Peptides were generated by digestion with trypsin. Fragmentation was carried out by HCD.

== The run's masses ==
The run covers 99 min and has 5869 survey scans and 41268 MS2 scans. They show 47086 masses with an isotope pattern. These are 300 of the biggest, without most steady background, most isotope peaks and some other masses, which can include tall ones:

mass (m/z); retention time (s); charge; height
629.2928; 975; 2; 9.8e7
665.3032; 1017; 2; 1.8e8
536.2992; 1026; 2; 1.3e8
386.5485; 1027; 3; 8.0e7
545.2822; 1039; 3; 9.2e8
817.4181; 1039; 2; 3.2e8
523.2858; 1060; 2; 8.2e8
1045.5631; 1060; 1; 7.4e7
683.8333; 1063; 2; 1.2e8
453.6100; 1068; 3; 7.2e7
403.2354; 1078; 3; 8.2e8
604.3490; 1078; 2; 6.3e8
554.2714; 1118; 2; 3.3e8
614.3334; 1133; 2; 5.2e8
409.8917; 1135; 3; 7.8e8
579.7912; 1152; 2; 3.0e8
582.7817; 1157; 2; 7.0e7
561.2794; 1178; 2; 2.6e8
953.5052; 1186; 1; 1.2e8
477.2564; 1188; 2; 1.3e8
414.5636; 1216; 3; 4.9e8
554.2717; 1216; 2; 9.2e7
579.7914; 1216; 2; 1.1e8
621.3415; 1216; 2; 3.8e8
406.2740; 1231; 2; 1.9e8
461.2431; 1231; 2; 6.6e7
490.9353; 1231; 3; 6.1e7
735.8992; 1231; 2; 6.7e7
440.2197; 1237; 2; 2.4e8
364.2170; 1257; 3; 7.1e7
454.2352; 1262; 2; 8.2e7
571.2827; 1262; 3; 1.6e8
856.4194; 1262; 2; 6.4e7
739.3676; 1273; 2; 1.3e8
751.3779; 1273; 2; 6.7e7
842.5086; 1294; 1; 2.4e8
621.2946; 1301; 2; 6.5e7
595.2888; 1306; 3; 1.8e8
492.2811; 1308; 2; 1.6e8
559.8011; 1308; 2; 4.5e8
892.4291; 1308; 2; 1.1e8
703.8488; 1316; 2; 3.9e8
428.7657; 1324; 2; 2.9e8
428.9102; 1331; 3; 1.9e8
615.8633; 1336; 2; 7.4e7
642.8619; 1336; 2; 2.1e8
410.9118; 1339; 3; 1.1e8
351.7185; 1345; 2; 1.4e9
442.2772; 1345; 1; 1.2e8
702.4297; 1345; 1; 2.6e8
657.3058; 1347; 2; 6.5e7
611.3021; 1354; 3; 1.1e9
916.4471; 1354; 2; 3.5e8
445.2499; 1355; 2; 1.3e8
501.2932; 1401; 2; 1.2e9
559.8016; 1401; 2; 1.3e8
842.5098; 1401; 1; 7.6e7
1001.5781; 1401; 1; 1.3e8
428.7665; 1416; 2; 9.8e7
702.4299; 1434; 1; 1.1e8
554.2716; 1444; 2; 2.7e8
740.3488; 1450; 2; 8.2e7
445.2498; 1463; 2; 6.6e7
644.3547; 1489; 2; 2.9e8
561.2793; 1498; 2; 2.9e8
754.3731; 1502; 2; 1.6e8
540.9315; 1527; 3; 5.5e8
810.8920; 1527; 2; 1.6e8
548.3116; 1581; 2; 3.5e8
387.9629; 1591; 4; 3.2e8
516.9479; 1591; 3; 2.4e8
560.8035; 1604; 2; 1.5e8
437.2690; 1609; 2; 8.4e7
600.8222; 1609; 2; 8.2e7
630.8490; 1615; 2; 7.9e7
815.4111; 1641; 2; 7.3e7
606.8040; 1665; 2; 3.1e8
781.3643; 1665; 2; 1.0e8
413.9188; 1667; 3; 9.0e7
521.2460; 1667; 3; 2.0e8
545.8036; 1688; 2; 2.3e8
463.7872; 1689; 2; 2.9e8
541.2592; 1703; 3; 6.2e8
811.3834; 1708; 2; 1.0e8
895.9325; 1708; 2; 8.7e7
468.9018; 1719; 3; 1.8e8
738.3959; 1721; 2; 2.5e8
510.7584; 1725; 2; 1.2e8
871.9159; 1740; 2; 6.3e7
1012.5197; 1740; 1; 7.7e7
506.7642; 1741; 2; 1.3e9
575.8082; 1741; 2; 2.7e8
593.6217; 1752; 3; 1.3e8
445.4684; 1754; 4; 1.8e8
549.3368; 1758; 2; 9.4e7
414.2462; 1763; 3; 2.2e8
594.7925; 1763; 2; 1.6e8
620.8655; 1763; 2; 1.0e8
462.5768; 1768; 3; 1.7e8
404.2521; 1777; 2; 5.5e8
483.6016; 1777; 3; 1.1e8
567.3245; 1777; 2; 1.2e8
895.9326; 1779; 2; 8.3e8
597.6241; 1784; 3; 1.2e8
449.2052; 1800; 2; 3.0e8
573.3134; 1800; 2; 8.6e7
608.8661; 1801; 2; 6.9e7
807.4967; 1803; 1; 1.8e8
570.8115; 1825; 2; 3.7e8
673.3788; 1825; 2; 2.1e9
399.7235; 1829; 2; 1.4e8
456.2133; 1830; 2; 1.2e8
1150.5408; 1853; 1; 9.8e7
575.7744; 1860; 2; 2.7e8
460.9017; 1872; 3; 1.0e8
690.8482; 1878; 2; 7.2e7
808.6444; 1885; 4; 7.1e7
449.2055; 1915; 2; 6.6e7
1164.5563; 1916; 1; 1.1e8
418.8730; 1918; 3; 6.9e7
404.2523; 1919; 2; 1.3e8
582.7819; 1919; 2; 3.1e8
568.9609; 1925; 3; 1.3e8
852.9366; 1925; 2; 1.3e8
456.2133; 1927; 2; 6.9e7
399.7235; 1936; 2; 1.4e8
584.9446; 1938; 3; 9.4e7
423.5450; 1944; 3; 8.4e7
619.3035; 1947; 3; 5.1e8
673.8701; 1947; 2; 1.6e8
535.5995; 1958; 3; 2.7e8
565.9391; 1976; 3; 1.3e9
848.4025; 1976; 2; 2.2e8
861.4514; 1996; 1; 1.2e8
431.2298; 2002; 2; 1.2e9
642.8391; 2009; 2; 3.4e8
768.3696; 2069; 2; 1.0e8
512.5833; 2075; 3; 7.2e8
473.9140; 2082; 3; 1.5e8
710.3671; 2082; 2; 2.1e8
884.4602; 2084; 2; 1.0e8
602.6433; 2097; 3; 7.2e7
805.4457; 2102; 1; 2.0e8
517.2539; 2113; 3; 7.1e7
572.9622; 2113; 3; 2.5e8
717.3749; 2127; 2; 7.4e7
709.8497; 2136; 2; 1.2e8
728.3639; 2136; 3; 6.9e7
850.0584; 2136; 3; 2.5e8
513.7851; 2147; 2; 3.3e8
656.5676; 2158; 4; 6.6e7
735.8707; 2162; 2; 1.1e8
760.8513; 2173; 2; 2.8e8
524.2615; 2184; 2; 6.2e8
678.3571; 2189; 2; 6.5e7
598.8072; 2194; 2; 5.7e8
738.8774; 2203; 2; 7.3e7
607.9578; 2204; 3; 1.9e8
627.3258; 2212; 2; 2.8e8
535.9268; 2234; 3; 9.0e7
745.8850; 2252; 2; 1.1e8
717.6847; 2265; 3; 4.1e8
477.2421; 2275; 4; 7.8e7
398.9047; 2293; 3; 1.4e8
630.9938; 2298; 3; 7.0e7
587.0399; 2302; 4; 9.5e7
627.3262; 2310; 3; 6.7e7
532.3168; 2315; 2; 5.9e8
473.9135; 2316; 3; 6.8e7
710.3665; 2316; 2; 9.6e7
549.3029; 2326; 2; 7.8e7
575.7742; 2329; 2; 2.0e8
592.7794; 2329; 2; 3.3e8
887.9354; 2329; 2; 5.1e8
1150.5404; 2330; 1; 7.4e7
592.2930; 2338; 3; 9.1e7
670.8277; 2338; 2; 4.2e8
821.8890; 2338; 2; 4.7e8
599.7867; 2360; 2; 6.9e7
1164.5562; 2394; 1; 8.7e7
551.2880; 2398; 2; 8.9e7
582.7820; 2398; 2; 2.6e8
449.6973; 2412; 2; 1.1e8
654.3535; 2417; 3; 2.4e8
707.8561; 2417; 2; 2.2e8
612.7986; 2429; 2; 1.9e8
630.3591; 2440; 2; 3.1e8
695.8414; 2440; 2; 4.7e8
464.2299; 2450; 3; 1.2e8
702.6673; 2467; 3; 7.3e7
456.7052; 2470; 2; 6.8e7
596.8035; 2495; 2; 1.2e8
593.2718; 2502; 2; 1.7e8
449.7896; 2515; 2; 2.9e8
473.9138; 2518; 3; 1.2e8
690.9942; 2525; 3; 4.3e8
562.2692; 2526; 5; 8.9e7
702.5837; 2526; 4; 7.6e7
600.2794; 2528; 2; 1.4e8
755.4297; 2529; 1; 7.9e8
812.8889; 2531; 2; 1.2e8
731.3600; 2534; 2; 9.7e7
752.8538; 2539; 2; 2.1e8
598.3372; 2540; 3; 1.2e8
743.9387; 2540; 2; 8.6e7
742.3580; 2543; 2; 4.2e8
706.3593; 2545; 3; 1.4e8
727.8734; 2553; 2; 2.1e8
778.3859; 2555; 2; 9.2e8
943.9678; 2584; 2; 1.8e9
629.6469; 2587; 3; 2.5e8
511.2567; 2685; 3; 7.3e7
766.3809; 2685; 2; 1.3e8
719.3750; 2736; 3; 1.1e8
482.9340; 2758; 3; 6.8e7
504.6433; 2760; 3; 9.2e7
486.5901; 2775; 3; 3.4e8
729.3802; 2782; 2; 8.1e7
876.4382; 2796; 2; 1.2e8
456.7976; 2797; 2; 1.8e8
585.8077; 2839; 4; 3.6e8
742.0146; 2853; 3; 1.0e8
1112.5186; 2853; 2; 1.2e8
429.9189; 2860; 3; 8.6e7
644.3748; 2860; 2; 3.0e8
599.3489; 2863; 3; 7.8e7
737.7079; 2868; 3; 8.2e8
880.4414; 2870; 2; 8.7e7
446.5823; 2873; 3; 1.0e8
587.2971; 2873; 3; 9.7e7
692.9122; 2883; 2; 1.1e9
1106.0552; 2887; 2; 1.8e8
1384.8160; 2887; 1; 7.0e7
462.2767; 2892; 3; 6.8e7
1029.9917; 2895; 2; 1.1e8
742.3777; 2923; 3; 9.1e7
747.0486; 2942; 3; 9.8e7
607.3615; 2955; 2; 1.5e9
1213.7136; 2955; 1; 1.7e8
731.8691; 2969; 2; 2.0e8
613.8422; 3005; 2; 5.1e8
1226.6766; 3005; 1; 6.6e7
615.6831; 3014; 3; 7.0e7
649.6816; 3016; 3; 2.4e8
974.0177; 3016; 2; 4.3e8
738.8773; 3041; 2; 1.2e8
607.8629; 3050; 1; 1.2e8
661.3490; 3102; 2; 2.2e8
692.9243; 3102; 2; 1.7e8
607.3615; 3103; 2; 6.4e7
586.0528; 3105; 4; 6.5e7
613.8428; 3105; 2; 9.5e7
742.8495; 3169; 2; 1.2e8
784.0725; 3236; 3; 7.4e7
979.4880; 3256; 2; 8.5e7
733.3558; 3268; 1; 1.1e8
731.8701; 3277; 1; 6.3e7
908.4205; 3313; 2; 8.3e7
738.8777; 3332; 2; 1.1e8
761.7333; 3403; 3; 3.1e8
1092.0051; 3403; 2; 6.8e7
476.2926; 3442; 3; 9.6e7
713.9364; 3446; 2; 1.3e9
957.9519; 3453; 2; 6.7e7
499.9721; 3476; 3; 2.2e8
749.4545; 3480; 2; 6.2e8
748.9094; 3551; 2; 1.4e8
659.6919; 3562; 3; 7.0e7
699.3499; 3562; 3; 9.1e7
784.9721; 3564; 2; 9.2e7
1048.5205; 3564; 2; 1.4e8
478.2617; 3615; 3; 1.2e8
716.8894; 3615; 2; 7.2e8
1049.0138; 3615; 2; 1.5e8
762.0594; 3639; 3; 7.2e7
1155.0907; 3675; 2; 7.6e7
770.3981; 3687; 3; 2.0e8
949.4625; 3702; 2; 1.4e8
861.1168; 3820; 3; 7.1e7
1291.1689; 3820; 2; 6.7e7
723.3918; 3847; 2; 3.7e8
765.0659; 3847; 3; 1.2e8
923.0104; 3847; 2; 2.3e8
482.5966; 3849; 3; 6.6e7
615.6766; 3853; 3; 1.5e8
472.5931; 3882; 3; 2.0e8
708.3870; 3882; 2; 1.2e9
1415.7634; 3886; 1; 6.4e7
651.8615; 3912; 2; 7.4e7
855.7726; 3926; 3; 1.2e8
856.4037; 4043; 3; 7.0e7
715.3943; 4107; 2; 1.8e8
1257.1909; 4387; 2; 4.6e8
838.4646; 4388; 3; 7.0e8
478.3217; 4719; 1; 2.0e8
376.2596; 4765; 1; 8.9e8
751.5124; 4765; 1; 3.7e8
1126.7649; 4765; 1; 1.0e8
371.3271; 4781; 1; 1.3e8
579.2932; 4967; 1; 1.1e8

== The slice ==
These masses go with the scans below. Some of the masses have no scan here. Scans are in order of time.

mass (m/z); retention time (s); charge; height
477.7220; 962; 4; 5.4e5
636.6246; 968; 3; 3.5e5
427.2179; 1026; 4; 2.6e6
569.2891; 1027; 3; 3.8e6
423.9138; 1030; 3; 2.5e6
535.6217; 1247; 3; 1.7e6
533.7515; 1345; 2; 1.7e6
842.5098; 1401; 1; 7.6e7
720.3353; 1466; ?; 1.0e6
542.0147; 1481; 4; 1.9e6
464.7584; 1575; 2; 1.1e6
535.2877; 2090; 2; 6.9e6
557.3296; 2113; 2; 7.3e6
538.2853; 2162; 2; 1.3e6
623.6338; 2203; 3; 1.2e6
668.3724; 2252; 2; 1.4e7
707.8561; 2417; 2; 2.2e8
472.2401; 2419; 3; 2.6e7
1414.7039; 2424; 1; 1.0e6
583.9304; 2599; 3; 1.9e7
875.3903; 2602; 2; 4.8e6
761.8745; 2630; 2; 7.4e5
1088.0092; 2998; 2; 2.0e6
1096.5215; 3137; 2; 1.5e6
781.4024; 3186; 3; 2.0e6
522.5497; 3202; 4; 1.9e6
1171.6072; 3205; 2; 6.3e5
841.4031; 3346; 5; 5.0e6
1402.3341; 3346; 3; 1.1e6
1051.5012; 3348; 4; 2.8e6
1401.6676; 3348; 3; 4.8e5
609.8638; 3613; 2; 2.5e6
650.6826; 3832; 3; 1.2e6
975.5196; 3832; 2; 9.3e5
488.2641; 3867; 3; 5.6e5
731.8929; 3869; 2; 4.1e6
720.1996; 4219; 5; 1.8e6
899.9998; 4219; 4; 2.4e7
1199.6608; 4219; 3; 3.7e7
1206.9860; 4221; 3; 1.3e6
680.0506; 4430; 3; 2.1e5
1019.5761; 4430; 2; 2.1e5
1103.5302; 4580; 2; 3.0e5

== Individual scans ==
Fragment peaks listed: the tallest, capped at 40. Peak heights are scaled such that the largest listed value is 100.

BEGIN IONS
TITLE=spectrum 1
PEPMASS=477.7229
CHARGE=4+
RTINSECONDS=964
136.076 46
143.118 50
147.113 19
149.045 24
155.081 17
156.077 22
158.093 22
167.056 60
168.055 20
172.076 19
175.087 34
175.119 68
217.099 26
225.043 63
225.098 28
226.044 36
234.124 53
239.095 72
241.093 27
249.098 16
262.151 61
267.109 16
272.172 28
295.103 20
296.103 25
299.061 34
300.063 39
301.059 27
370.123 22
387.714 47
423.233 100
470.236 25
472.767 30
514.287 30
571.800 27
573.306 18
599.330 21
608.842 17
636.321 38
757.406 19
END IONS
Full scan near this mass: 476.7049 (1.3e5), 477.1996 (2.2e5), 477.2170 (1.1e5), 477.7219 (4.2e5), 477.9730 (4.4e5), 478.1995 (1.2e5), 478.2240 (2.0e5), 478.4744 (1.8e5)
First choice: NFSSHEDM[Oxidation]VAGTSTRPR [fairly confident]
Marked peaks: 175.12 y1; 272.17 y2; 387.71 y7^2; 423.23 y8^2; 472.77 y9^2; 158.09 y1-17; 599.33 y5-17; 234.12 a2

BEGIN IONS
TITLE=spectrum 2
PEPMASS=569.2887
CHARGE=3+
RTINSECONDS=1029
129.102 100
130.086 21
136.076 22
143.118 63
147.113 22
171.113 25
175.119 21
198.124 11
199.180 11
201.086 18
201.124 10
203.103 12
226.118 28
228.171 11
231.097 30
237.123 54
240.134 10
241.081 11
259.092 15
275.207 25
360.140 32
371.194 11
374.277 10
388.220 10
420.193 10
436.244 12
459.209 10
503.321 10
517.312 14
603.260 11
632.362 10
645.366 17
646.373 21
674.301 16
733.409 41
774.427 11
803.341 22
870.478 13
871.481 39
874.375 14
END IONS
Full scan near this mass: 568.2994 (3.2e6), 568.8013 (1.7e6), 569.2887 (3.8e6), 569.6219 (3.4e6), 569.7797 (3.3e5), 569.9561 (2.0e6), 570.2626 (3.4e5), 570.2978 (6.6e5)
First choice: KESEEAEAVTEEVKK [confident]
Marked peaks: 147.11 y1; 275.21 y2; 374.28 y3; 503.32 y4; 632.36 y5; 733.41 y6; 603.26 b5; 674.30 b6; 803.34 b7; 874.38 b8; 129.10 y1-18; 130.09 y1-17; 240.13 b2-18; 360.14 TEE internal; 371.19 AEAV internal; 459.21 VTEE internal

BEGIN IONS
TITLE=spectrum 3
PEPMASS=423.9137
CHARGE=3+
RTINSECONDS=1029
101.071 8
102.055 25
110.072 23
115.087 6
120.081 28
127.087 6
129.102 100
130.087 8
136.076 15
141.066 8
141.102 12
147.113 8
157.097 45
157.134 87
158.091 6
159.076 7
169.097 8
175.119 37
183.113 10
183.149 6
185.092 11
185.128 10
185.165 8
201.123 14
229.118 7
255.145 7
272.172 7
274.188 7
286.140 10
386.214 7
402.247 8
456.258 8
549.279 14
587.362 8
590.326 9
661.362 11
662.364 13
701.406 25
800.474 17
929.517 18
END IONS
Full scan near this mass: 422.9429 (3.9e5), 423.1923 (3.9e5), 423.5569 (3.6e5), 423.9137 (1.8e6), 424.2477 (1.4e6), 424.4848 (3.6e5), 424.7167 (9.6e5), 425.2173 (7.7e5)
First choice: AIGVEVNK[Carbamidomethyl]QVR [fairly confident]
Marked peaks: 175.12 y1; 274.19 y2; 402.25 y3; 587.36 y4; 701.41 y5; 800.47 y6; 929.52 y7; 185.13 b2; 158.09 y1-17; 456.26 y7-18^2; 157.13 a2; 286.14 GVE internal; 101.07 Q immonium; 102.06 E immonium

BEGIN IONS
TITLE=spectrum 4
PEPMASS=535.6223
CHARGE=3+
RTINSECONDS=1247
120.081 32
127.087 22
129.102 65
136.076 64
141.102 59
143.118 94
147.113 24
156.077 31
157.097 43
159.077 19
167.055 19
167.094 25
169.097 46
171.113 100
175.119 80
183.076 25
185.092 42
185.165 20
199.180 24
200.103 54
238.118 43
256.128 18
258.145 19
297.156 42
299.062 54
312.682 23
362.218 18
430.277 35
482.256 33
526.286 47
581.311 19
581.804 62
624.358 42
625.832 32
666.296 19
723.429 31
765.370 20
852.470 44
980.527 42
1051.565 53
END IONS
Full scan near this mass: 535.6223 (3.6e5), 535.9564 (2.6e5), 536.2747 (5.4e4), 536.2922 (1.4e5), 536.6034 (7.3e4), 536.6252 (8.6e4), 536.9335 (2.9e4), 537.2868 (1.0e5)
First choice: VASPAQAQEVH[Carbamidomethyl]AALR [fairly confident]
Marked peaks: 175.12 y1; 430.28 y4; 624.36 y5; 312.68 y5^2; 723.43 y6; 362.22 y6^2; 852.47 y7; 980.53 y8; 1051.57 y9; 526.29 y9^2; 625.83 y11^2; 171.11 b2; 258.15 b3; 482.26 y8-17^2; 581.31 y10-18^2; 581.80 y10-17^2; 143.12 a2; 141.10 PA-28 internal; 157.10 SP-28 internal; 159.08 AS internal; 169.10 PA internal; 185.09 SP internal; 200.10 AQ internal; 238.12 ASP-18 internal; 256.13 ASP internal; 297.16 PAQ internal

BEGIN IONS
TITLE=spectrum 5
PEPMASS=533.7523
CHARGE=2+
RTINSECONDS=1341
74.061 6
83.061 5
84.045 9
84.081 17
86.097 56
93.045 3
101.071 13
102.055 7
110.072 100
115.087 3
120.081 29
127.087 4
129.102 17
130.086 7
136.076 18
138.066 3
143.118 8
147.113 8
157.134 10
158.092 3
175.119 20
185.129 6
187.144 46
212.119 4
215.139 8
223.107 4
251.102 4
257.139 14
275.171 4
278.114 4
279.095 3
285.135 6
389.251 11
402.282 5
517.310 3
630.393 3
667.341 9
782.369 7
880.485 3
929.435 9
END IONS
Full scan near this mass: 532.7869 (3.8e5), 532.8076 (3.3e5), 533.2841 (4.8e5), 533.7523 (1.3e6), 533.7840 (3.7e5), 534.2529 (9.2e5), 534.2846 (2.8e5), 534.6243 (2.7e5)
First choice: HFDYDTIR [confident]
Marked peaks: 175.12 y1; 389.25 y3; 667.34 y5; 782.37 y6; 929.44 y7; 285.14 b2; 158.09 y1-17; 257.14 a2; 187.14 TI-28 internal; 215.14 TI internal; 74.06 T immonium; 86.10 L/I immonium; 110.07 H immonium; 120.08 F immonium; 136.08 Y immonium
Likely also present: LASYLDKVR (2+), giving 185.13 b2; 402.28 y3; 517.31 y4; 630.39 y5; 880.49 y7

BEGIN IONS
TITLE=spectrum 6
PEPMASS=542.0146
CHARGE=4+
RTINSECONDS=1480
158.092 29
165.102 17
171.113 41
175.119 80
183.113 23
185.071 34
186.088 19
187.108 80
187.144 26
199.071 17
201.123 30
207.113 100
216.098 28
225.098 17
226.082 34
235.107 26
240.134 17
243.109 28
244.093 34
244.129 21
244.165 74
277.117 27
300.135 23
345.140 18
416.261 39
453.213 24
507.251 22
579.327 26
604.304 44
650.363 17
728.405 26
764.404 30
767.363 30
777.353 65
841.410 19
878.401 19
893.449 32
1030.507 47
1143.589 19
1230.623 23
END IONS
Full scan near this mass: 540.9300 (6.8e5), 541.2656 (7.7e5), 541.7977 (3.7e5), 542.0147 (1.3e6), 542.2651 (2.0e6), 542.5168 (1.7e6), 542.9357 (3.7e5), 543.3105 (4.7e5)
First choice: IGANEPSEHSIHENAYGLAR [confident]
Marked peaks: 175.12 y1; 416.26 y4; 579.33 y5; 650.36 y6; 764.40 y7; 893.45 y8; 1030.51 y9; 1143.59 y10; 1230.62 y11; 171.11 b2; 158.09 y1-17; 243.11 GAN internal

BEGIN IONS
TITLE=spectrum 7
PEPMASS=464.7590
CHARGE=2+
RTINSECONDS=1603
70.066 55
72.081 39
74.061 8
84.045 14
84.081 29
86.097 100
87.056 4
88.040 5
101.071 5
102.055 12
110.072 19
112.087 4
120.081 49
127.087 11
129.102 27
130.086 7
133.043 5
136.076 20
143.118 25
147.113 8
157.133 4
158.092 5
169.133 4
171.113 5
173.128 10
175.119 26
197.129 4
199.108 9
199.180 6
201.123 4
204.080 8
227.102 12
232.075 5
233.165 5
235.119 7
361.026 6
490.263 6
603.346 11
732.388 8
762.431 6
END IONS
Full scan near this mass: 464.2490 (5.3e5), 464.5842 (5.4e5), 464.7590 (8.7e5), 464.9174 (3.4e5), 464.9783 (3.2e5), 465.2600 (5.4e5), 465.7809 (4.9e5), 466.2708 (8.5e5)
First choice: VPEILSDR [confident]
Marked peaks: 175.12 y1; 490.26 y4; 603.35 y5; 732.39 y6; 197.13 b2; 158.09 y1-17; 169.13 a2; 173.13 LS-28 internal; 199.11 PE-28 internal; 201.12 LS internal; 227.10 PE internal; 70.07 P immonium; 72.08 V immonium; 84.05 E-18 immonium; 86.10 L/I immonium; 88.04 D immonium; 102.06 E immonium; 112.09 R-17 immonium

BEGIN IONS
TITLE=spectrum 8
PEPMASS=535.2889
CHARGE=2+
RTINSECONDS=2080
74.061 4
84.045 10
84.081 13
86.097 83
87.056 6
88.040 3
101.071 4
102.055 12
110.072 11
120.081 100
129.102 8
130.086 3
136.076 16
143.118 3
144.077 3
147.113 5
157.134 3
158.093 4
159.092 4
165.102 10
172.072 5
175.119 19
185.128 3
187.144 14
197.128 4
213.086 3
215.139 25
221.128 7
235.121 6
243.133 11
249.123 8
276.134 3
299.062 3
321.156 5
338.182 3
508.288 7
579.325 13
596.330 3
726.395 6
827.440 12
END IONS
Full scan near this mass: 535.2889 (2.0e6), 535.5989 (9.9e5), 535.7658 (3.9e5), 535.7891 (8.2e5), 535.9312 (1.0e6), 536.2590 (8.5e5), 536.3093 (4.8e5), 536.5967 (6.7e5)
First choice: LETFAAVYR [confident]
Marked peaks: 175.12 y1; 338.18 y2; 508.29 y4; 579.33 y5; 726.40 y6; 827.44 y7; 243.13 b2; 158.09 y1-17; 321.16 y2-17; 215.14 a2; 221.13 TF-28 internal; 249.12 TF internal; 74.06 T immonium; 84.05 E-18 immonium; 86.10 L/I immonium; 102.06 E immonium; 120.08 F immonium; 136.08 Y immonium

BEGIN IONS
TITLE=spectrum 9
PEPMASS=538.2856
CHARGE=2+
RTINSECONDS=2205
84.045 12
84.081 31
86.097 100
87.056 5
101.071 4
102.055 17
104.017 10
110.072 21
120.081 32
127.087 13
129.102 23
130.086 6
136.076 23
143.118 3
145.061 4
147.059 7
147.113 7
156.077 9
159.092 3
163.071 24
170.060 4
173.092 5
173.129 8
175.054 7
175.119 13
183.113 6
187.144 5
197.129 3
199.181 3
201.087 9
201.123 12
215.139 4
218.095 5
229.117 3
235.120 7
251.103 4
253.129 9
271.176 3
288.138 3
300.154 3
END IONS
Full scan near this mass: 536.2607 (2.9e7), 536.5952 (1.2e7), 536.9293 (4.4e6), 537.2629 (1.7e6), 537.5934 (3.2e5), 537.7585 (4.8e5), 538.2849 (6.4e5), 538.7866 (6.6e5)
First choice: no peptide assigned

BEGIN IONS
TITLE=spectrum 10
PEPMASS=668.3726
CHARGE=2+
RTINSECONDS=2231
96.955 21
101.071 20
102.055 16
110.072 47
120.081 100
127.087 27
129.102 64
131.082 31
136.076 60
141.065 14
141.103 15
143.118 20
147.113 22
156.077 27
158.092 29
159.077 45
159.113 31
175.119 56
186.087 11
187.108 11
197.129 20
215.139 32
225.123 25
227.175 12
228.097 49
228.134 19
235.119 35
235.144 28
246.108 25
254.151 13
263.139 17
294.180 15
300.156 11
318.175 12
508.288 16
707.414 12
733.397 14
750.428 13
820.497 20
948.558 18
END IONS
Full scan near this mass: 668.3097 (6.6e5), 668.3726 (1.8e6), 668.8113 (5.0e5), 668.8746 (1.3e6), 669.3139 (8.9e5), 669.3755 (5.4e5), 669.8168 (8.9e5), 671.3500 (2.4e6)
First choice: not identified

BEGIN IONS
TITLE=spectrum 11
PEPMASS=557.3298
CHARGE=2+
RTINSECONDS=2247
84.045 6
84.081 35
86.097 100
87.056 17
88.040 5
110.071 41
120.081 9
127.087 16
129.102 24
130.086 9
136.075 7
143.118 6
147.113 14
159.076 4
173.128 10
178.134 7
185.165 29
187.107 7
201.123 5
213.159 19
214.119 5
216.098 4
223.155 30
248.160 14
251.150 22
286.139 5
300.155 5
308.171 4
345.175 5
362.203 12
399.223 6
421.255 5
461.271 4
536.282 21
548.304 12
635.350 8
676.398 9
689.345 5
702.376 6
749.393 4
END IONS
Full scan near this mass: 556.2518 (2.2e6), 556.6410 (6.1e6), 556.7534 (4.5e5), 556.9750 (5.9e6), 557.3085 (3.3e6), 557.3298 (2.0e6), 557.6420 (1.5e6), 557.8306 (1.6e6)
First choice: IVVIADIQDK [fairly confident]
Marked peaks: 147.11 y1; 689.35 y6; 345.18 y6^2; 213.16 b2; 129.10 y1-18; 130.09 y1-17; 185.17 a2; 300.16 IAD internal; 399.22 VIAD internal; 84.05 Q-17 immonium; 84.08 K-17 immonium; 86.10 L/I immonium; 88.04 D immonium

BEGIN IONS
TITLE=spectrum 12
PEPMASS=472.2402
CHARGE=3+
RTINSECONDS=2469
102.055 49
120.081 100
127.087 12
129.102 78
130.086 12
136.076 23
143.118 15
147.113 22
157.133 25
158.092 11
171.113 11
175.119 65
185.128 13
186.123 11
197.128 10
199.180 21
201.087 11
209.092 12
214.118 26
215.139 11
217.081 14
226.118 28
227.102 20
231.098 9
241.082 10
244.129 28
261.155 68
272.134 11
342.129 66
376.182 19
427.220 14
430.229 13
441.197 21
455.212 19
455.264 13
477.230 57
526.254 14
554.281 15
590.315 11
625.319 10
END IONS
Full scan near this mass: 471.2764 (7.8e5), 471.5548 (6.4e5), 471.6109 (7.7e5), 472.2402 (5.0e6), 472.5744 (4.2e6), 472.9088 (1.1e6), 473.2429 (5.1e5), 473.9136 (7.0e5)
First choice: VPEDLAEAITDNK [confident]
Marked peaks: 147.11 y1; 261.16 y2; 376.18 y3; 477.23 y4; 590.32 y5; 197.13 b2; 441.20 b4; 554.28 b5; 625.32 b6; 129.10 y1-18; 130.09 y1-17; 244.13 y2-17; 342.13 PED internal; 455.21 PEDL internal; 526.25 PEDLA internal; 102.06 E immonium

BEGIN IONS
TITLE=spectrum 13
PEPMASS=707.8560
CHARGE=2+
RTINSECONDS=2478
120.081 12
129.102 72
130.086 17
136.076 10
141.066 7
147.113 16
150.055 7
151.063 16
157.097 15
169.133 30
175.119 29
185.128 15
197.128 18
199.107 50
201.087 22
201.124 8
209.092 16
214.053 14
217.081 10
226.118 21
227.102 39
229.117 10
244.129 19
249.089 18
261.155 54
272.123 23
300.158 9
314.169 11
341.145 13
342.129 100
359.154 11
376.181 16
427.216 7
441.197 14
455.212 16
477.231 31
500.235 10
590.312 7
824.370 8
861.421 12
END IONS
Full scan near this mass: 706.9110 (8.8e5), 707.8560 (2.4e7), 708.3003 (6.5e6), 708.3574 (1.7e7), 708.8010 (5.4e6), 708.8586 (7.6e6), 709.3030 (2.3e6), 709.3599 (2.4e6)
The same neutral mass as scan 12, at another charge and at about the same time. Shared peaks include scan 12's b2, b4, y1, y2, y3, y4 and y5.
First choice: VPEDLAEAITDNK [confident]
Marked peaks: 147.11 y1; 261.16 y2; 376.18 y3; 477.23 y4; 590.31 y5; 861.42 y8; 197.13 b2; 441.20 b4; 129.10 y1-18; 130.09 y1-17; 244.13 y2-17; 359.15 y3-17; 169.13 a2; 272.12 AEA internal; 314.17 LAE internal; 342.13 PED internal; 455.21 PEDL internal

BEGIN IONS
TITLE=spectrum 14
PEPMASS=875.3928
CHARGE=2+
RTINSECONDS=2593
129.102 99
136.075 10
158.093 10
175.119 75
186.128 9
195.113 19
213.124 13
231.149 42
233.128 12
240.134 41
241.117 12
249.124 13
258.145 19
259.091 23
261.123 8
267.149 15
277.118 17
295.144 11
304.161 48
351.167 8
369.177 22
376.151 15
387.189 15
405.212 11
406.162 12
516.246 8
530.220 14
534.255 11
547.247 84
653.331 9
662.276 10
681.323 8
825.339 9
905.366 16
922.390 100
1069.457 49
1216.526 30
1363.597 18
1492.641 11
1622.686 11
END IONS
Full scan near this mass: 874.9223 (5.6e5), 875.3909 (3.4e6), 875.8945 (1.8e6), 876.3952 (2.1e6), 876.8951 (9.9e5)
First choice: KEEFFFPYDNEER [confident]
Marked peaks: 175.12 y1; 304.16 y2; 547.25 y4; 662.28 y5; 825.34 y6; 922.39 y7; 1069.46 y8; 1216.53 y9; 1363.60 y10; 1492.64 y11; 258.15 b2; 387.19 b3; 534.26 b4; 681.32 b5; 158.09 y1-17; 530.22 y4-17; 905.37 y7-17; 240.13 b2-18; 241.12 b2-17; 369.18 b3-18; 516.25 b4-18; 653.33 a5; 233.13 PY-28 internal; 249.12 EF-28 internal; 259.09 EE internal; 261.12 PY internal; 267.15 FF-28 internal; 277.12 EF internal; 295.14 FF internal; 376.15 PYD internal; 406.16 EEF internal; 136.08 Y immonium

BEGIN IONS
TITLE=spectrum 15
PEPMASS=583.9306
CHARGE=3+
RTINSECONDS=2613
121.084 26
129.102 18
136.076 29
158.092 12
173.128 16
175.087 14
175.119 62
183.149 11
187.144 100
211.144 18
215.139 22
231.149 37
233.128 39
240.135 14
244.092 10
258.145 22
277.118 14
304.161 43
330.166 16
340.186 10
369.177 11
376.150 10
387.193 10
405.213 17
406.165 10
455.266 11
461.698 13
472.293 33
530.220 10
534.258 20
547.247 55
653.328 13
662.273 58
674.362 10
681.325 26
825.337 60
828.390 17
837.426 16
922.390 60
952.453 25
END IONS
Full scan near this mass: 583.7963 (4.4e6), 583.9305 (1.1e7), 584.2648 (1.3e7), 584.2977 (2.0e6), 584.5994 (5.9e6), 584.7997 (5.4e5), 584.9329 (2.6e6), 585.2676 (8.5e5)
The same neutral mass as scan 14, in a different charge state and at about the same time. Recurring here: scan 14's b4, b5, y1, y2, y4, y5, y6 and y7.
First choice: KEEFFFPYDNEER [confident]
Marked peaks: 175.12 y1; 304.16 y2; 547.25 y4; 662.27 y5; 825.34 y6; 922.39 y7; 461.70 y7^2; 258.15 b2; 534.26 b4; 681.33 b5; 828.39 b6; 158.09 y1-17; 530.22 y4-17; 240.14 b2-18; 369.18 b3-18; 653.33 a5; 244.09 NE internal; 277.12 EF internal; 376.15 PYD internal; 136.08 Y immonium

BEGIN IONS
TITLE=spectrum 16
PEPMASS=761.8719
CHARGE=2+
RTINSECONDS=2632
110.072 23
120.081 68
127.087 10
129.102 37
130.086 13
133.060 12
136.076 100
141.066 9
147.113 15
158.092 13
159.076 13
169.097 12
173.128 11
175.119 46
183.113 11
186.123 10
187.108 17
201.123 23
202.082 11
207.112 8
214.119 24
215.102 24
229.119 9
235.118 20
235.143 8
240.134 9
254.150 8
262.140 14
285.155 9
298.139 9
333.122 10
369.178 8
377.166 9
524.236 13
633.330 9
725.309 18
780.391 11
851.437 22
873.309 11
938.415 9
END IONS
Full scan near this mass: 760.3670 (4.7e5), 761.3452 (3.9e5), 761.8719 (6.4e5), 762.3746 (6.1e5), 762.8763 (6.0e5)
First choice: VDISAVNVSNFDDK [confident]
Marked peaks: 147.11 y1; 262.14 y2; 377.17 y3; 524.24 y4; 725.31 y6; 938.42 y8; 215.10 b2; 129.10 y1-18; 130.09 y1-17; 187.11 a2; 285.16 AVN internal; 120.08 F immonium

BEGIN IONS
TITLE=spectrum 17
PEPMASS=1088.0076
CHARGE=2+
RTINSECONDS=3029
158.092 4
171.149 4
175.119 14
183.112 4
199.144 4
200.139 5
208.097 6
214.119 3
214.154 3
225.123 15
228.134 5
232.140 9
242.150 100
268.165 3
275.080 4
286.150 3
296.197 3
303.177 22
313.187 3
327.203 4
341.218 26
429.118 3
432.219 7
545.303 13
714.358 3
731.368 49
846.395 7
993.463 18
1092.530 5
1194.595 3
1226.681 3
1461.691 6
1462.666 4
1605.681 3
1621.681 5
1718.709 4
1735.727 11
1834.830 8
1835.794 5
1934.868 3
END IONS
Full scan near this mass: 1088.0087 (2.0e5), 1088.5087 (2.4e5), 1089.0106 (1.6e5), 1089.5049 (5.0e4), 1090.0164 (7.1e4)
First choice: LQVVNC[Carbamidomethyl]N[Ammonia-loss]GNTVFDGELEAGR [doubtful]; else LQVVNC[Carbamidomethyl]NGN[Ammonia-loss]TVFDGELEAGR [doubtful]
The doubt is over which residue is modified.
Marked peaks (first sequence): 175.12 y1; 232.14 y2; 303.18 y3; 432.22 y4; 545.30 y5; 731.37 y7; 846.40 y8; 993.46 y9; 1092.53 y10; 1621.68 y15; 1735.73 y16; 242.15 b2; 341.22 b3; 714.36 b6; 158.09 y1-17; 286.15 y3-17; 1718.71 y16-17; 225.12 b2-17; 214.15 a2; 171.15 VV-28 internal; 199.14 VV internal; 200.14 QV-28 internal; 214.12 VN internal; 228.13 QV internal; 275.08 NC[Carbamidomethyl] internal; 313.19 VVN internal; 327.20 QVV internal; 429.12 NC[Carbamidomethyl]N[Ammonia-loss]G internal

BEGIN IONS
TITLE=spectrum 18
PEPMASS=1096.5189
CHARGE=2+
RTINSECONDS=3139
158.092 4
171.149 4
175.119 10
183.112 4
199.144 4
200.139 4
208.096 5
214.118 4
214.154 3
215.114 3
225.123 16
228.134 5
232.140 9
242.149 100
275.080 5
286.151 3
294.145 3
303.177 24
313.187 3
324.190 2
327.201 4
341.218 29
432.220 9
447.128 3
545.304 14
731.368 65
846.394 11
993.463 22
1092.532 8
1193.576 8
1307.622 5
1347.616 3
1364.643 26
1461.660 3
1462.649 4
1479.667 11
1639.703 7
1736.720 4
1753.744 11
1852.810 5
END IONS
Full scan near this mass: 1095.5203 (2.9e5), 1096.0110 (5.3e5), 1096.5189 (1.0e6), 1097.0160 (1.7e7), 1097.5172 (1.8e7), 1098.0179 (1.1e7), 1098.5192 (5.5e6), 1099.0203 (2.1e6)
First choice: LQVVNC[Carbamidomethyl]NGNTVFDGELEAGR [confident]
Marked peaks: 175.12 y1; 232.14 y2; 303.18 y3; 432.22 y4; 545.30 y5; 731.37 y7; 846.39 y8; 993.46 y9; 1092.53 y10; 1193.58 y11; 1307.62 y12; 1364.64 y13; 242.15 b2; 341.22 b3; 158.09 y1-17; 215.11 y2-17; 286.15 y3-17; 1347.62 y13-17; 225.12 b2-17; 324.19 b3-17; 214.15 a2; 171.15 VV-28 internal; 199.14 VV internal; 200.14 QV-28 internal; 214.12 VN internal; 228.13 QV internal; 275.08 NC[Carbamidomethyl] internal; 313.19 VVN internal; 327.20 QVV internal

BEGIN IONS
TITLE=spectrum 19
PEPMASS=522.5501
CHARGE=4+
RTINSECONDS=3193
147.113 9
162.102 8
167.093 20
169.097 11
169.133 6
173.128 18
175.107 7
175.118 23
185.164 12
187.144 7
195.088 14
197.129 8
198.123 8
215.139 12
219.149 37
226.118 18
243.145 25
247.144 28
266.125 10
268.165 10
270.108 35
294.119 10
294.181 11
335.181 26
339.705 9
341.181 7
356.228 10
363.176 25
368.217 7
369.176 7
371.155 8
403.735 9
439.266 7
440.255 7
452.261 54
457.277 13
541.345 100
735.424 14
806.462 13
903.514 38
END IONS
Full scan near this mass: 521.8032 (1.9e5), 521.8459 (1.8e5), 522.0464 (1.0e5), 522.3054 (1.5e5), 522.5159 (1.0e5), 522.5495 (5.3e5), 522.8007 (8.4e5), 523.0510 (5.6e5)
First choice: AK[Carbamyl]LTPGDVFVIPAGHPVAVR [doubtful]; else [Carbamyl]-AKLTPGDVFVIPAGHPVAVR [doubtful]
The doubt is over which residue is modified.
Marked peaks (first sequence): 175.12 y1; 541.35 y5; 339.71 y6^2; 735.42 y7; 368.22 y7^2; 806.46 y8; 403.74 y8^2; 903.51 y9; 452.26 y9^2; 243.15 b2; 356.23 b3; 457.28 b4; 226.12 b2-17; 439.27 b4-18; 167.09 GH-28 internal; 169.10 PA internal; 169.13 PV-28 internal; 187.14 LT-28 internal; 195.09 GH internal; 197.13 PV internal; 215.14 LT internal; 219.15 VF-28 internal; 247.14 VF internal; 266.13 AGH internal; 268.17 PVA internal; 270.11 PGD internal; 363.18 PAGH internal; 369.18 PGDV internal; 371.16 TPGD internal

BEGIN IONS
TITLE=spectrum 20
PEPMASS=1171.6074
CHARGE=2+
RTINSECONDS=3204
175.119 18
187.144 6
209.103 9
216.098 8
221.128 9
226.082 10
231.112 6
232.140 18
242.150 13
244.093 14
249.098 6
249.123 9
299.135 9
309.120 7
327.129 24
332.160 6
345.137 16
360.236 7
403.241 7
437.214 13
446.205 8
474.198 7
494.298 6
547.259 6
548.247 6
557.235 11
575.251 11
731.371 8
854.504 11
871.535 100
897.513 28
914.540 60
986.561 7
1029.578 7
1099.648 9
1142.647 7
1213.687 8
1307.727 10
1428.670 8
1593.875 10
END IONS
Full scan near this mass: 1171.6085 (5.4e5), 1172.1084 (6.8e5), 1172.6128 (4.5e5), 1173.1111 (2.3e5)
First choice: unassigned

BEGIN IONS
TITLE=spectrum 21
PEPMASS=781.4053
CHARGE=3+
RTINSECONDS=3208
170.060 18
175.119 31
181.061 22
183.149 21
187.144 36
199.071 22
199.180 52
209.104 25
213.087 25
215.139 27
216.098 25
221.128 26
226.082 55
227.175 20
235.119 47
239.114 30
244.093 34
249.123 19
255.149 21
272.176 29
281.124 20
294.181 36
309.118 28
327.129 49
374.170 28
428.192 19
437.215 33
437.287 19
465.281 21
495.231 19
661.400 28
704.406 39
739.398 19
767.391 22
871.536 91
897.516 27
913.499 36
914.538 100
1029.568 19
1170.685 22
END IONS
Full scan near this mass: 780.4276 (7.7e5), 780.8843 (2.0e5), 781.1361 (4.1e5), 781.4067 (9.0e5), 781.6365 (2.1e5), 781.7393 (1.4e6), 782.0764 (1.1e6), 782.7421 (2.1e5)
First choice: ENTFTLGTQHALDPLTTVK[Carbamyl]GR [doubtful]
Marked peaks: 175.12 y1; 704.41 y6; 914.54 y8; 1029.57 y9; 244.09 b2; 897.52 y8-17; 226.08 b2-18; 327.13 b3-18; 216.10 a2; 437.22 HALD internal

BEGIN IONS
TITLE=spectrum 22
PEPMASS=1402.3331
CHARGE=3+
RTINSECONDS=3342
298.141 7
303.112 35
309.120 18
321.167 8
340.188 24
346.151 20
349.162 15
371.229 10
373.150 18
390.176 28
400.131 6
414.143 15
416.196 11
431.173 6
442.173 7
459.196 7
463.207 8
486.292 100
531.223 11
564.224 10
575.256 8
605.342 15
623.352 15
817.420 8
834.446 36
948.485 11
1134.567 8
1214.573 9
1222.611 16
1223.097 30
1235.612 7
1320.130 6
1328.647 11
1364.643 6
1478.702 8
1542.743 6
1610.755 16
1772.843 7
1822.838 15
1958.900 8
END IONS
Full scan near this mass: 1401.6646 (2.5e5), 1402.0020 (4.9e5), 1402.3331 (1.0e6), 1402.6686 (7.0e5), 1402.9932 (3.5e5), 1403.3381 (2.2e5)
First choice: FNQC[Carbamidomethyl]QLDTINALEPDHRVESEAGLTETWNPNHPELK with an M+2 precursor [tentative]; else FNQC[Carbamidomethyl]QLDTIN[Deamidated]ALEPDHRVESEAGLTETWNPNHPELK with an M+1 precursor [doubtful]
The 1 Da shift has two readings: isotope or deamidation.
Marked peaks (first sequence): 486.29 y4; 623.35 y5; 834.45 y7; 948.49 y8; 1134.57 y9; 1235.61 y10; 1364.64 y11; 1222.61 y21^2; 1328.65 y23^2; 390.18 b3; 371.23 y3-18; 605.34 y5-18; 817.42 y7-17; 1320.13 y23-17^2; 373.15 b3-17; 340.19 LEP internal; 349.16 PNH internal; 463.21 NPNH internal; 531.22 ETWN internal; 575.26 PNHPE internal

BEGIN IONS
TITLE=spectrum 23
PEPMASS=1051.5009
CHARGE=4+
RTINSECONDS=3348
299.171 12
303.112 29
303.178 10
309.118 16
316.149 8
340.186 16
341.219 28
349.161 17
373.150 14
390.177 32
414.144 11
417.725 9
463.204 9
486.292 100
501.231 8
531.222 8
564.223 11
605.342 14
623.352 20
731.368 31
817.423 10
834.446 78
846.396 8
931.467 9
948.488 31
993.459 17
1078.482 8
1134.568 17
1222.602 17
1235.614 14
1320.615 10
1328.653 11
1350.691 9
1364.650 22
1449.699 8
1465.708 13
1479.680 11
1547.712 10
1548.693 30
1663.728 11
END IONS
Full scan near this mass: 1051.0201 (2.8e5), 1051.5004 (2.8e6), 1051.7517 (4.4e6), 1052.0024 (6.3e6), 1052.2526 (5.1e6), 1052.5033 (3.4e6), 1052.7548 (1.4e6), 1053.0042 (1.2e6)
First choice: FNQC[Carbamidomethyl]QLDTINALEPDHRVESEAGLTETWNPNHPELK [fairly confident]
Marked peaks: 486.29 y4; 623.35 y5; 834.45 y7; 417.73 y7^2; 948.49 y8; 1134.57 y9; 1235.61 y10; 1364.65 y11; 1465.71 y12; 1222.60 y21^2; 1449.70 y25^2; 390.18 b3; 1547.71 b13; 605.34 y5-18; 817.42 y7-17; 931.47 y8-17; 373.15 b3-17; 299.17 INA internal; 316.15 VES internal; 340.19 LEP internal; 349.16 PNH internal; 463.20 NPNH internal; 531.22 ETWN internal

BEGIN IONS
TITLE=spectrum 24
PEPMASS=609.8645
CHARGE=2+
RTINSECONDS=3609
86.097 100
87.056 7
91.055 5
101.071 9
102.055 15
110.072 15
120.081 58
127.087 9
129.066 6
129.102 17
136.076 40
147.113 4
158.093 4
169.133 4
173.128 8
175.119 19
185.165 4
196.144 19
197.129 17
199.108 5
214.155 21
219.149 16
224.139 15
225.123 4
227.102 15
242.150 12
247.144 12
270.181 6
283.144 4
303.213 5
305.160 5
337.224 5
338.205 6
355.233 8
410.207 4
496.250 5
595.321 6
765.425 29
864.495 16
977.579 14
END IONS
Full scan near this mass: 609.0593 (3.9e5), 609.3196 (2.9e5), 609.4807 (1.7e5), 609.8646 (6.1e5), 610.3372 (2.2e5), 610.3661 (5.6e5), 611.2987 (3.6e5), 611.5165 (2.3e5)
First choice: QLLVGLVSSFR [confident]
Marked peaks: 175.12 y1; 496.25 y4; 595.32 y5; 765.43 y7; 864.50 y8; 977.58 y9; 242.15 b2; 355.23 b3; 158.09 y1-17; 305.16 y2-17; 224.14 b2-18; 225.12 b2-17; 337.22 b3-18; 338.21 b3-17; 101.07 a1; 214.16 a2; 270.18 LVG internal; 86.10 L/I immonium; 120.08 F immonium

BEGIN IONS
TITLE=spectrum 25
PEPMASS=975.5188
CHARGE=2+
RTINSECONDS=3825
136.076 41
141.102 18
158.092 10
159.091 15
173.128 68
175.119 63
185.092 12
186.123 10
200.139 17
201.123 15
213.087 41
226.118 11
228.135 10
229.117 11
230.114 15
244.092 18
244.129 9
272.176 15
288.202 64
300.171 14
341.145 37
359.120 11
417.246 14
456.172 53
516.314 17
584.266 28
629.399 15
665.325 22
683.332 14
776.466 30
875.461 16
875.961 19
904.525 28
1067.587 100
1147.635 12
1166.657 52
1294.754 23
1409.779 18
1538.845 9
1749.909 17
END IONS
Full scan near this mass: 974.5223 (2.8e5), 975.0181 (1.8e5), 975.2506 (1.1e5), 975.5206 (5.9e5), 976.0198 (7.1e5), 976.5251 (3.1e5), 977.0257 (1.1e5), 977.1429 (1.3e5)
First choice: SIPDQDKVYQFIVEIR [confident]
Marked peaks: 175.12 y1; 288.20 y2; 417.25 y3; 516.31 y4; 629.40 y5; 776.47 y6; 904.53 y7; 1067.59 y8; 1166.66 y9; 1294.75 y10; 1409.78 y11; 1749.91 y14; 875.46 y14^2; 201.12 b2; 158.09 y1-17; 173.13 a2; 185.09 PD-28 internal; 213.09 PD internal; 229.12 VE internal; 244.09 DQ internal; 244.13 DK internal; 341.15 PDQ internal; 359.12 DQD internal; 456.17 PDQD internal; 584.27 PDQDK internal; 683.33 PDQDKV internal; 136.08 Y immonium; 875.96 y14^2 isotope

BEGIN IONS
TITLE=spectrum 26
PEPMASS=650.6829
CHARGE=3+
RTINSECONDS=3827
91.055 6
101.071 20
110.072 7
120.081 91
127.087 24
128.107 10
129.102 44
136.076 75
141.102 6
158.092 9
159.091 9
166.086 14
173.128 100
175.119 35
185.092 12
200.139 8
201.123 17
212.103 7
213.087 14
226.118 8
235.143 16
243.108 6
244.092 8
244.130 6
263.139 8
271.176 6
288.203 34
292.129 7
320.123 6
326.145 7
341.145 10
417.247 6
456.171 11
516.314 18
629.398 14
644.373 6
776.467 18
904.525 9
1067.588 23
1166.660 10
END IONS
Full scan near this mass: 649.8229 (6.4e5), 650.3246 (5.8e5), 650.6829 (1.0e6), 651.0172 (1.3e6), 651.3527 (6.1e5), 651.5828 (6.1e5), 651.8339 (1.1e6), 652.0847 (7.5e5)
Same neutral mass as scan 25, in a different charge state and at about the same time. Recurring here: that scan's y2, y3, y4, y5, y6, y7, y8 and y9.
First choice: SIPDQDKVYQFIVEIR [confident]
Marked peaks: 175.12 y1; 288.20 y2; 417.25 y3; 516.31 y4; 629.40 y5; 776.47 y6; 904.53 y7; 1067.59 y8; 1166.66 y9; 201.12 b2; 158.09 y1-17; 271.18 y2-17; 173.13 a2; 185.09 PD-28 internal; 213.09 PD internal; 235.14 VY-28 internal; 244.09 DQ internal; 244.13 DK internal; 263.14 VY internal; 292.13 YQ internal; 341.15 PDQ internal; 456.17 PDQD internal; 101.07 Q immonium; 120.08 F immonium; 136.08 Y immonium

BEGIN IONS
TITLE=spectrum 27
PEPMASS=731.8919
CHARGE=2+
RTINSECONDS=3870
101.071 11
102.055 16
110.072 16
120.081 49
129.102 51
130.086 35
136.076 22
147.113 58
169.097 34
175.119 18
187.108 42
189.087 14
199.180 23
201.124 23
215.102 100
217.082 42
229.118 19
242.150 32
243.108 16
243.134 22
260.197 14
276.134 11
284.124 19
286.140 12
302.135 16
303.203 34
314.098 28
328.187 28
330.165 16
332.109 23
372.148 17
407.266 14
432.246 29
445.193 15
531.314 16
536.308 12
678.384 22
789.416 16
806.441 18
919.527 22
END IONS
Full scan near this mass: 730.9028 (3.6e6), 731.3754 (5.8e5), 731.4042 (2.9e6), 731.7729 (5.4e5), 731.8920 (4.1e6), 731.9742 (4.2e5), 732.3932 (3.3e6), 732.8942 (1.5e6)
First choice: VDSELLQFVEGVK [confident]
Marked peaks: 147.11 y1; 303.20 y3; 432.25 y4; 531.31 y5; 678.38 y6; 806.44 y7; 919.53 y8; 215.10 b2; 302.14 b3; 129.10 y1-18; 130.09 y1-17; 789.42 y7-17; 284.12 b3-18; 187.11 a2; 189.09 SE-28 internal; 201.12 VE-28 internal; 217.08 SE internal; 229.12 VE internal; 242.15 LQ internal; 243.13 EL internal; 276.13 QF internal; 286.14 VEG internal; 314.10 DSE-18 internal; 330.17 SEL internal; 332.11 DSE internal; 445.19 DSEL internal; 101.07 Q immonium; 102.06 E immonium; 120.08 F immonium

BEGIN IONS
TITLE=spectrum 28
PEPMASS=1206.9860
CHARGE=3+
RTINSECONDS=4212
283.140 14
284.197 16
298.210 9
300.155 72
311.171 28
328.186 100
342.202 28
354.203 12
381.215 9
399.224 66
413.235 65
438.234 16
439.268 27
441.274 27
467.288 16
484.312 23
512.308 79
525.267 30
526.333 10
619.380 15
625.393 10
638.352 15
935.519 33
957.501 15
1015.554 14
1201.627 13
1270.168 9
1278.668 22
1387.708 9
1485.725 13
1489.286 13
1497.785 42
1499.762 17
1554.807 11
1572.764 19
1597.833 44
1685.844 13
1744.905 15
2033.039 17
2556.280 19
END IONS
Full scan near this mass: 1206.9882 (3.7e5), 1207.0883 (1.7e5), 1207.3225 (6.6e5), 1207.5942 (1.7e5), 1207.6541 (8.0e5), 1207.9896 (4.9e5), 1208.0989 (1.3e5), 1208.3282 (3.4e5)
First choice: unidentified

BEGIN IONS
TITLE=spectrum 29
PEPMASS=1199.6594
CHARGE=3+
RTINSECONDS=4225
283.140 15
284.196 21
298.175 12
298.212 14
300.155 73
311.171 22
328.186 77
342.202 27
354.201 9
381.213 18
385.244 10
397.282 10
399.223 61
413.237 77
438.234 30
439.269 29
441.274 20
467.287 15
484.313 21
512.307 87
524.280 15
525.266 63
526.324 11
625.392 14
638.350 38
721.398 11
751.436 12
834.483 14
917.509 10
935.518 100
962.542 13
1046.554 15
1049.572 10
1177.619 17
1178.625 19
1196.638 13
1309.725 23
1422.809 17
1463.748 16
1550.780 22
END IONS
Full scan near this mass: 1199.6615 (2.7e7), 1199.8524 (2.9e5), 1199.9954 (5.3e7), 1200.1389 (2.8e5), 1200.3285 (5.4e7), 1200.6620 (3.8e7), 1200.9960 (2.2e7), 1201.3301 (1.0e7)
First choice: VLDLAIPVNKPGQLQSFLLSGTQNQPSLLSGFSK [fairly confident]
Marked peaks: 381.21 y3; 438.23 y4; 525.27 y5; 638.35 y6; 751.44 y7; 935.52 y9; 1177.62 y11; 1463.75 y14; 1550.78 y15; 328.19 b3; 441.27 b4; 512.31 b5; 625.39 b6; 917.51 y9-18; 1046.55 y10-17; 484.31 a5; 283.14 PGQ internal; 298.18 PSL internal; 298.21 LAI internal; 300.16 DLA internal; 311.17 PVN internal; 342.20 LDL internal; 413.24 LDLA internal; 439.27 PVNK internal; 524.28 PGQLQ internal; 1178.63 y11 isotope

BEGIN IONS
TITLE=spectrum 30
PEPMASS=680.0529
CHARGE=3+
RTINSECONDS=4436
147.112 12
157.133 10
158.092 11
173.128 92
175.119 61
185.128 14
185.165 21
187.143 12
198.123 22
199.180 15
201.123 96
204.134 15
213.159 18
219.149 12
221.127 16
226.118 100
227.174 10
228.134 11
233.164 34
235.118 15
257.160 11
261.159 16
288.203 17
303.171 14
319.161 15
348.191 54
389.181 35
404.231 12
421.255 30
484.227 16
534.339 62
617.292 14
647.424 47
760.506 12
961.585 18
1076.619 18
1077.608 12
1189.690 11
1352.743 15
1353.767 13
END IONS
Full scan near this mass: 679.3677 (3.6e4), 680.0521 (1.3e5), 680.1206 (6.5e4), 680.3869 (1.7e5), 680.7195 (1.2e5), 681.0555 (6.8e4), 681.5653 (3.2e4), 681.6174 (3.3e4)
First choice: SLFIPQYLDSNLIIFVR [confident]
Marked peaks: 175.12 y1; 421.26 y3; 534.34 y4; 647.42 y5; 760.51 y6; 961.59 y8; 1189.69 y10; 1352.74 y11; 201.12 b2; 348.19 b3; 158.09 y1-17; 257.16 y2-17; 404.23 y3-17; 173.13 a2; 198.12 PQ-28 internal; 199.18 LI-28 internal; 226.12 PQ internal; 227.17 LI internal; 228.13 NL internal; 233.16 LF-28 internal; 261.16 LF internal; 389.18 PQY internal; 617.29 PQYLD internal

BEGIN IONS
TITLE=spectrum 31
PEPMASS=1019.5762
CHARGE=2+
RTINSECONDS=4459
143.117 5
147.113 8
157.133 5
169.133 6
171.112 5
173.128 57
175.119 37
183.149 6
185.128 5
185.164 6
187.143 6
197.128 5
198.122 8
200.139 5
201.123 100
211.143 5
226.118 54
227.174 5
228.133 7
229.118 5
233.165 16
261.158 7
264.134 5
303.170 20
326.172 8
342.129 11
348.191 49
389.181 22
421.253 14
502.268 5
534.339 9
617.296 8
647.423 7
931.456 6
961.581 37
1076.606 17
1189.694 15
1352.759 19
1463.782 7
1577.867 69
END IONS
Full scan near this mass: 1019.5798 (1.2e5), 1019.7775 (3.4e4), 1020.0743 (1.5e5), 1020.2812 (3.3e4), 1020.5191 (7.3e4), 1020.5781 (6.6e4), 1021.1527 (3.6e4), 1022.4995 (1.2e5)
Same neutral mass as scan 30, in a different charge state and at about the same time. Recurring here: that scan's b3, y1, y3, y4, y5, y8, y10 and y11.
First choice: SLFIPQYLDSNLIIFVR [confident]
Marked peaks: 175.12 y1; 421.25 y3; 534.34 y4; 647.42 y5; 961.58 y8; 1076.61 y9; 1189.69 y10; 1352.76 y11; 1577.87 y13; 201.12 b2; 348.19 b3; 1463.78 y12-17; 173.13 a2; 183.15 IP-28 internal; 198.12 PQ-28 internal; 200.14 NL-28 internal; 211.14 IP internal; 226.12 PQ internal; 227.17 LI internal; 228.13 NL internal; 229.12 LD internal; 233.17 LF-28 internal; 261.16 LF internal; 389.18 PQY internal; 502.27 IPQY internal; 617.30 PQYLD internal

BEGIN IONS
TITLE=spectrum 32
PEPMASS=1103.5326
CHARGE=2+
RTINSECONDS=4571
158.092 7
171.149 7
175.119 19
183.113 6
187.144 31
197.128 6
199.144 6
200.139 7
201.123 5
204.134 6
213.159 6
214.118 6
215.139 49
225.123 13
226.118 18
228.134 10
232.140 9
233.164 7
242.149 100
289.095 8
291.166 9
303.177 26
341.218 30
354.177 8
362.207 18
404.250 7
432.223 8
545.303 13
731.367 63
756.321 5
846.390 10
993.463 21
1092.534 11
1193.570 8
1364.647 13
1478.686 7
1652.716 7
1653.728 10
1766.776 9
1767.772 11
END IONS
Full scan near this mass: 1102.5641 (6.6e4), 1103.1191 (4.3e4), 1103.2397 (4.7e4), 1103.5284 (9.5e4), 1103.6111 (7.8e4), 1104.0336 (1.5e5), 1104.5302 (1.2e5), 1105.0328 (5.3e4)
Against scan 18, this peptide measures about 14.03 Da heavier. Recurring here: scan 18's y4, y5, y7, y8, y9, y10, y11 and y13.
First choice: LQVVNC[Propionamide]NGNTVFDGELEAGR [leaning]
Marked peaks: 175.12 y1; 232.14 y2; 303.18 y3; 432.22 y4; 545.30 y5; 731.37 y7; 846.39 y8; 993.46 y9; 1092.53 y10; 1193.57 y11; 1364.65 y13; 1478.69 y14; 1766.78 y16; 242.15 b2; 341.22 b3; 158.09 y1-17; 225.12 b2-17; 171.15 VV-28 internal; 183.11 TV-18 internal; 199.14 VV internal; 200.14 QV-28 internal; 201.12 TV internal; 214.12 VN internal; 228.13 QV internal; 289.10 NC[Propionamide] internal; 1767.77 y16 isotope

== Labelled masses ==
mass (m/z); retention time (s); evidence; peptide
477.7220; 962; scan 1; NFSSHEDM[Oxidation]VAGTSTRPR
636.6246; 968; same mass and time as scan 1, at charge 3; NFSSHEDM[Oxidation]VAGTSTRPR
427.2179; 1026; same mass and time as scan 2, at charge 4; KESEEAEAVTEEVKK
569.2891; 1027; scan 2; KESEEAEAVTEEVKK
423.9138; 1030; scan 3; AIGVEVNK[Carbamidomethyl]QVR
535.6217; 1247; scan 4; VASPAQAQEVH[Carbamidomethyl]AALR
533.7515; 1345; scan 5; HFDYDTIR
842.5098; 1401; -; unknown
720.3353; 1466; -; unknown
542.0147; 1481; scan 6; IGANEPSEHSIHENAYGLAR
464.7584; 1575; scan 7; VPEILSDR
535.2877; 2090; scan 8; LETFAAVYR
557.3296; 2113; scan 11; IVVIADIQDK
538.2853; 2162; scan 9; unknown
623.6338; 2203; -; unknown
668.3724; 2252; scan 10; unknown
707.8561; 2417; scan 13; VPEDLAEAITDNK
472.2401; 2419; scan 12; VPEDLAEAITDNK
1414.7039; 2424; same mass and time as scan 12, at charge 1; VPEDLAEAITDNK
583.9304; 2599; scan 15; KEEFFFPYDNEER
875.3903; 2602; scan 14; KEEFFFPYDNEER
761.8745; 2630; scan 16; VDISAVNVSNFDDK
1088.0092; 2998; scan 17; LQVVNC[Carbamidomethyl]N[Ammonia-loss]GNTVFDGELEAGR (only a guess)
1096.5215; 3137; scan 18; LQVVNC[Carbamidomethyl]NGNTVFDGELEAGR
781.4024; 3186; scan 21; ENTFTLGTQHALDPLTTVK[Carbamyl]GR (only a guess)
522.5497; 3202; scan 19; AK[Carbamyl]LTPGDVFVIPAGHPVAVR (only a guess)
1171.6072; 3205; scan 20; unknown
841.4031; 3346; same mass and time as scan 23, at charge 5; FNQC[Carbamidomethyl]QLDTINALEPDHRVESEAGLTETWNPNHPELK
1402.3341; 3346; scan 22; FNQC[Carbamidomethyl]QLDTINALEPDHRVESEAGLTETWNPNHPELK with an M+2 precursor (uncertain)
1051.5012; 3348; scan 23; FNQC[Carbamidomethyl]QLDTINALEPDHRVESEAGLTETWNPNHPELK
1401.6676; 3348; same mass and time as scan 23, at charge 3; FNQC[Carbamidomethyl]QLDTINALEPDHRVESEAGLTETWNPNHPELK
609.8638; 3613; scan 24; QLLVGLVSSFR
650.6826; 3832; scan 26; SIPDQDKVYQFIVEIR
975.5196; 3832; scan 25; SIPDQDKVYQFIVEIR
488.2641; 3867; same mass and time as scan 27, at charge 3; VDSELLQFVEGVK
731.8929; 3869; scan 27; VDSELLQFVEGVK
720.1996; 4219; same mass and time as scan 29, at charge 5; VLDLAIPVNKPGQLQSFLLSGTQNQPSLLSGFSK
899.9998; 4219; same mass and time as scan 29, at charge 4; VLDLAIPVNKPGQLQSFLLSGTQNQPSLLSGFSK
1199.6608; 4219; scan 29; VLDLAIPVNKPGQLQSFLLSGTQNQPSLLSGFSK
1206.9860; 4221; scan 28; unknown
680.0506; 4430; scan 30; SLFIPQYLDSNLIIFVR
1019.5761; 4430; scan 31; SLFIPQYLDSNLIIFVR
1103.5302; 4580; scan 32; LQVVNC[Propionamide]NGNTVFDGELEAGR (uncertain)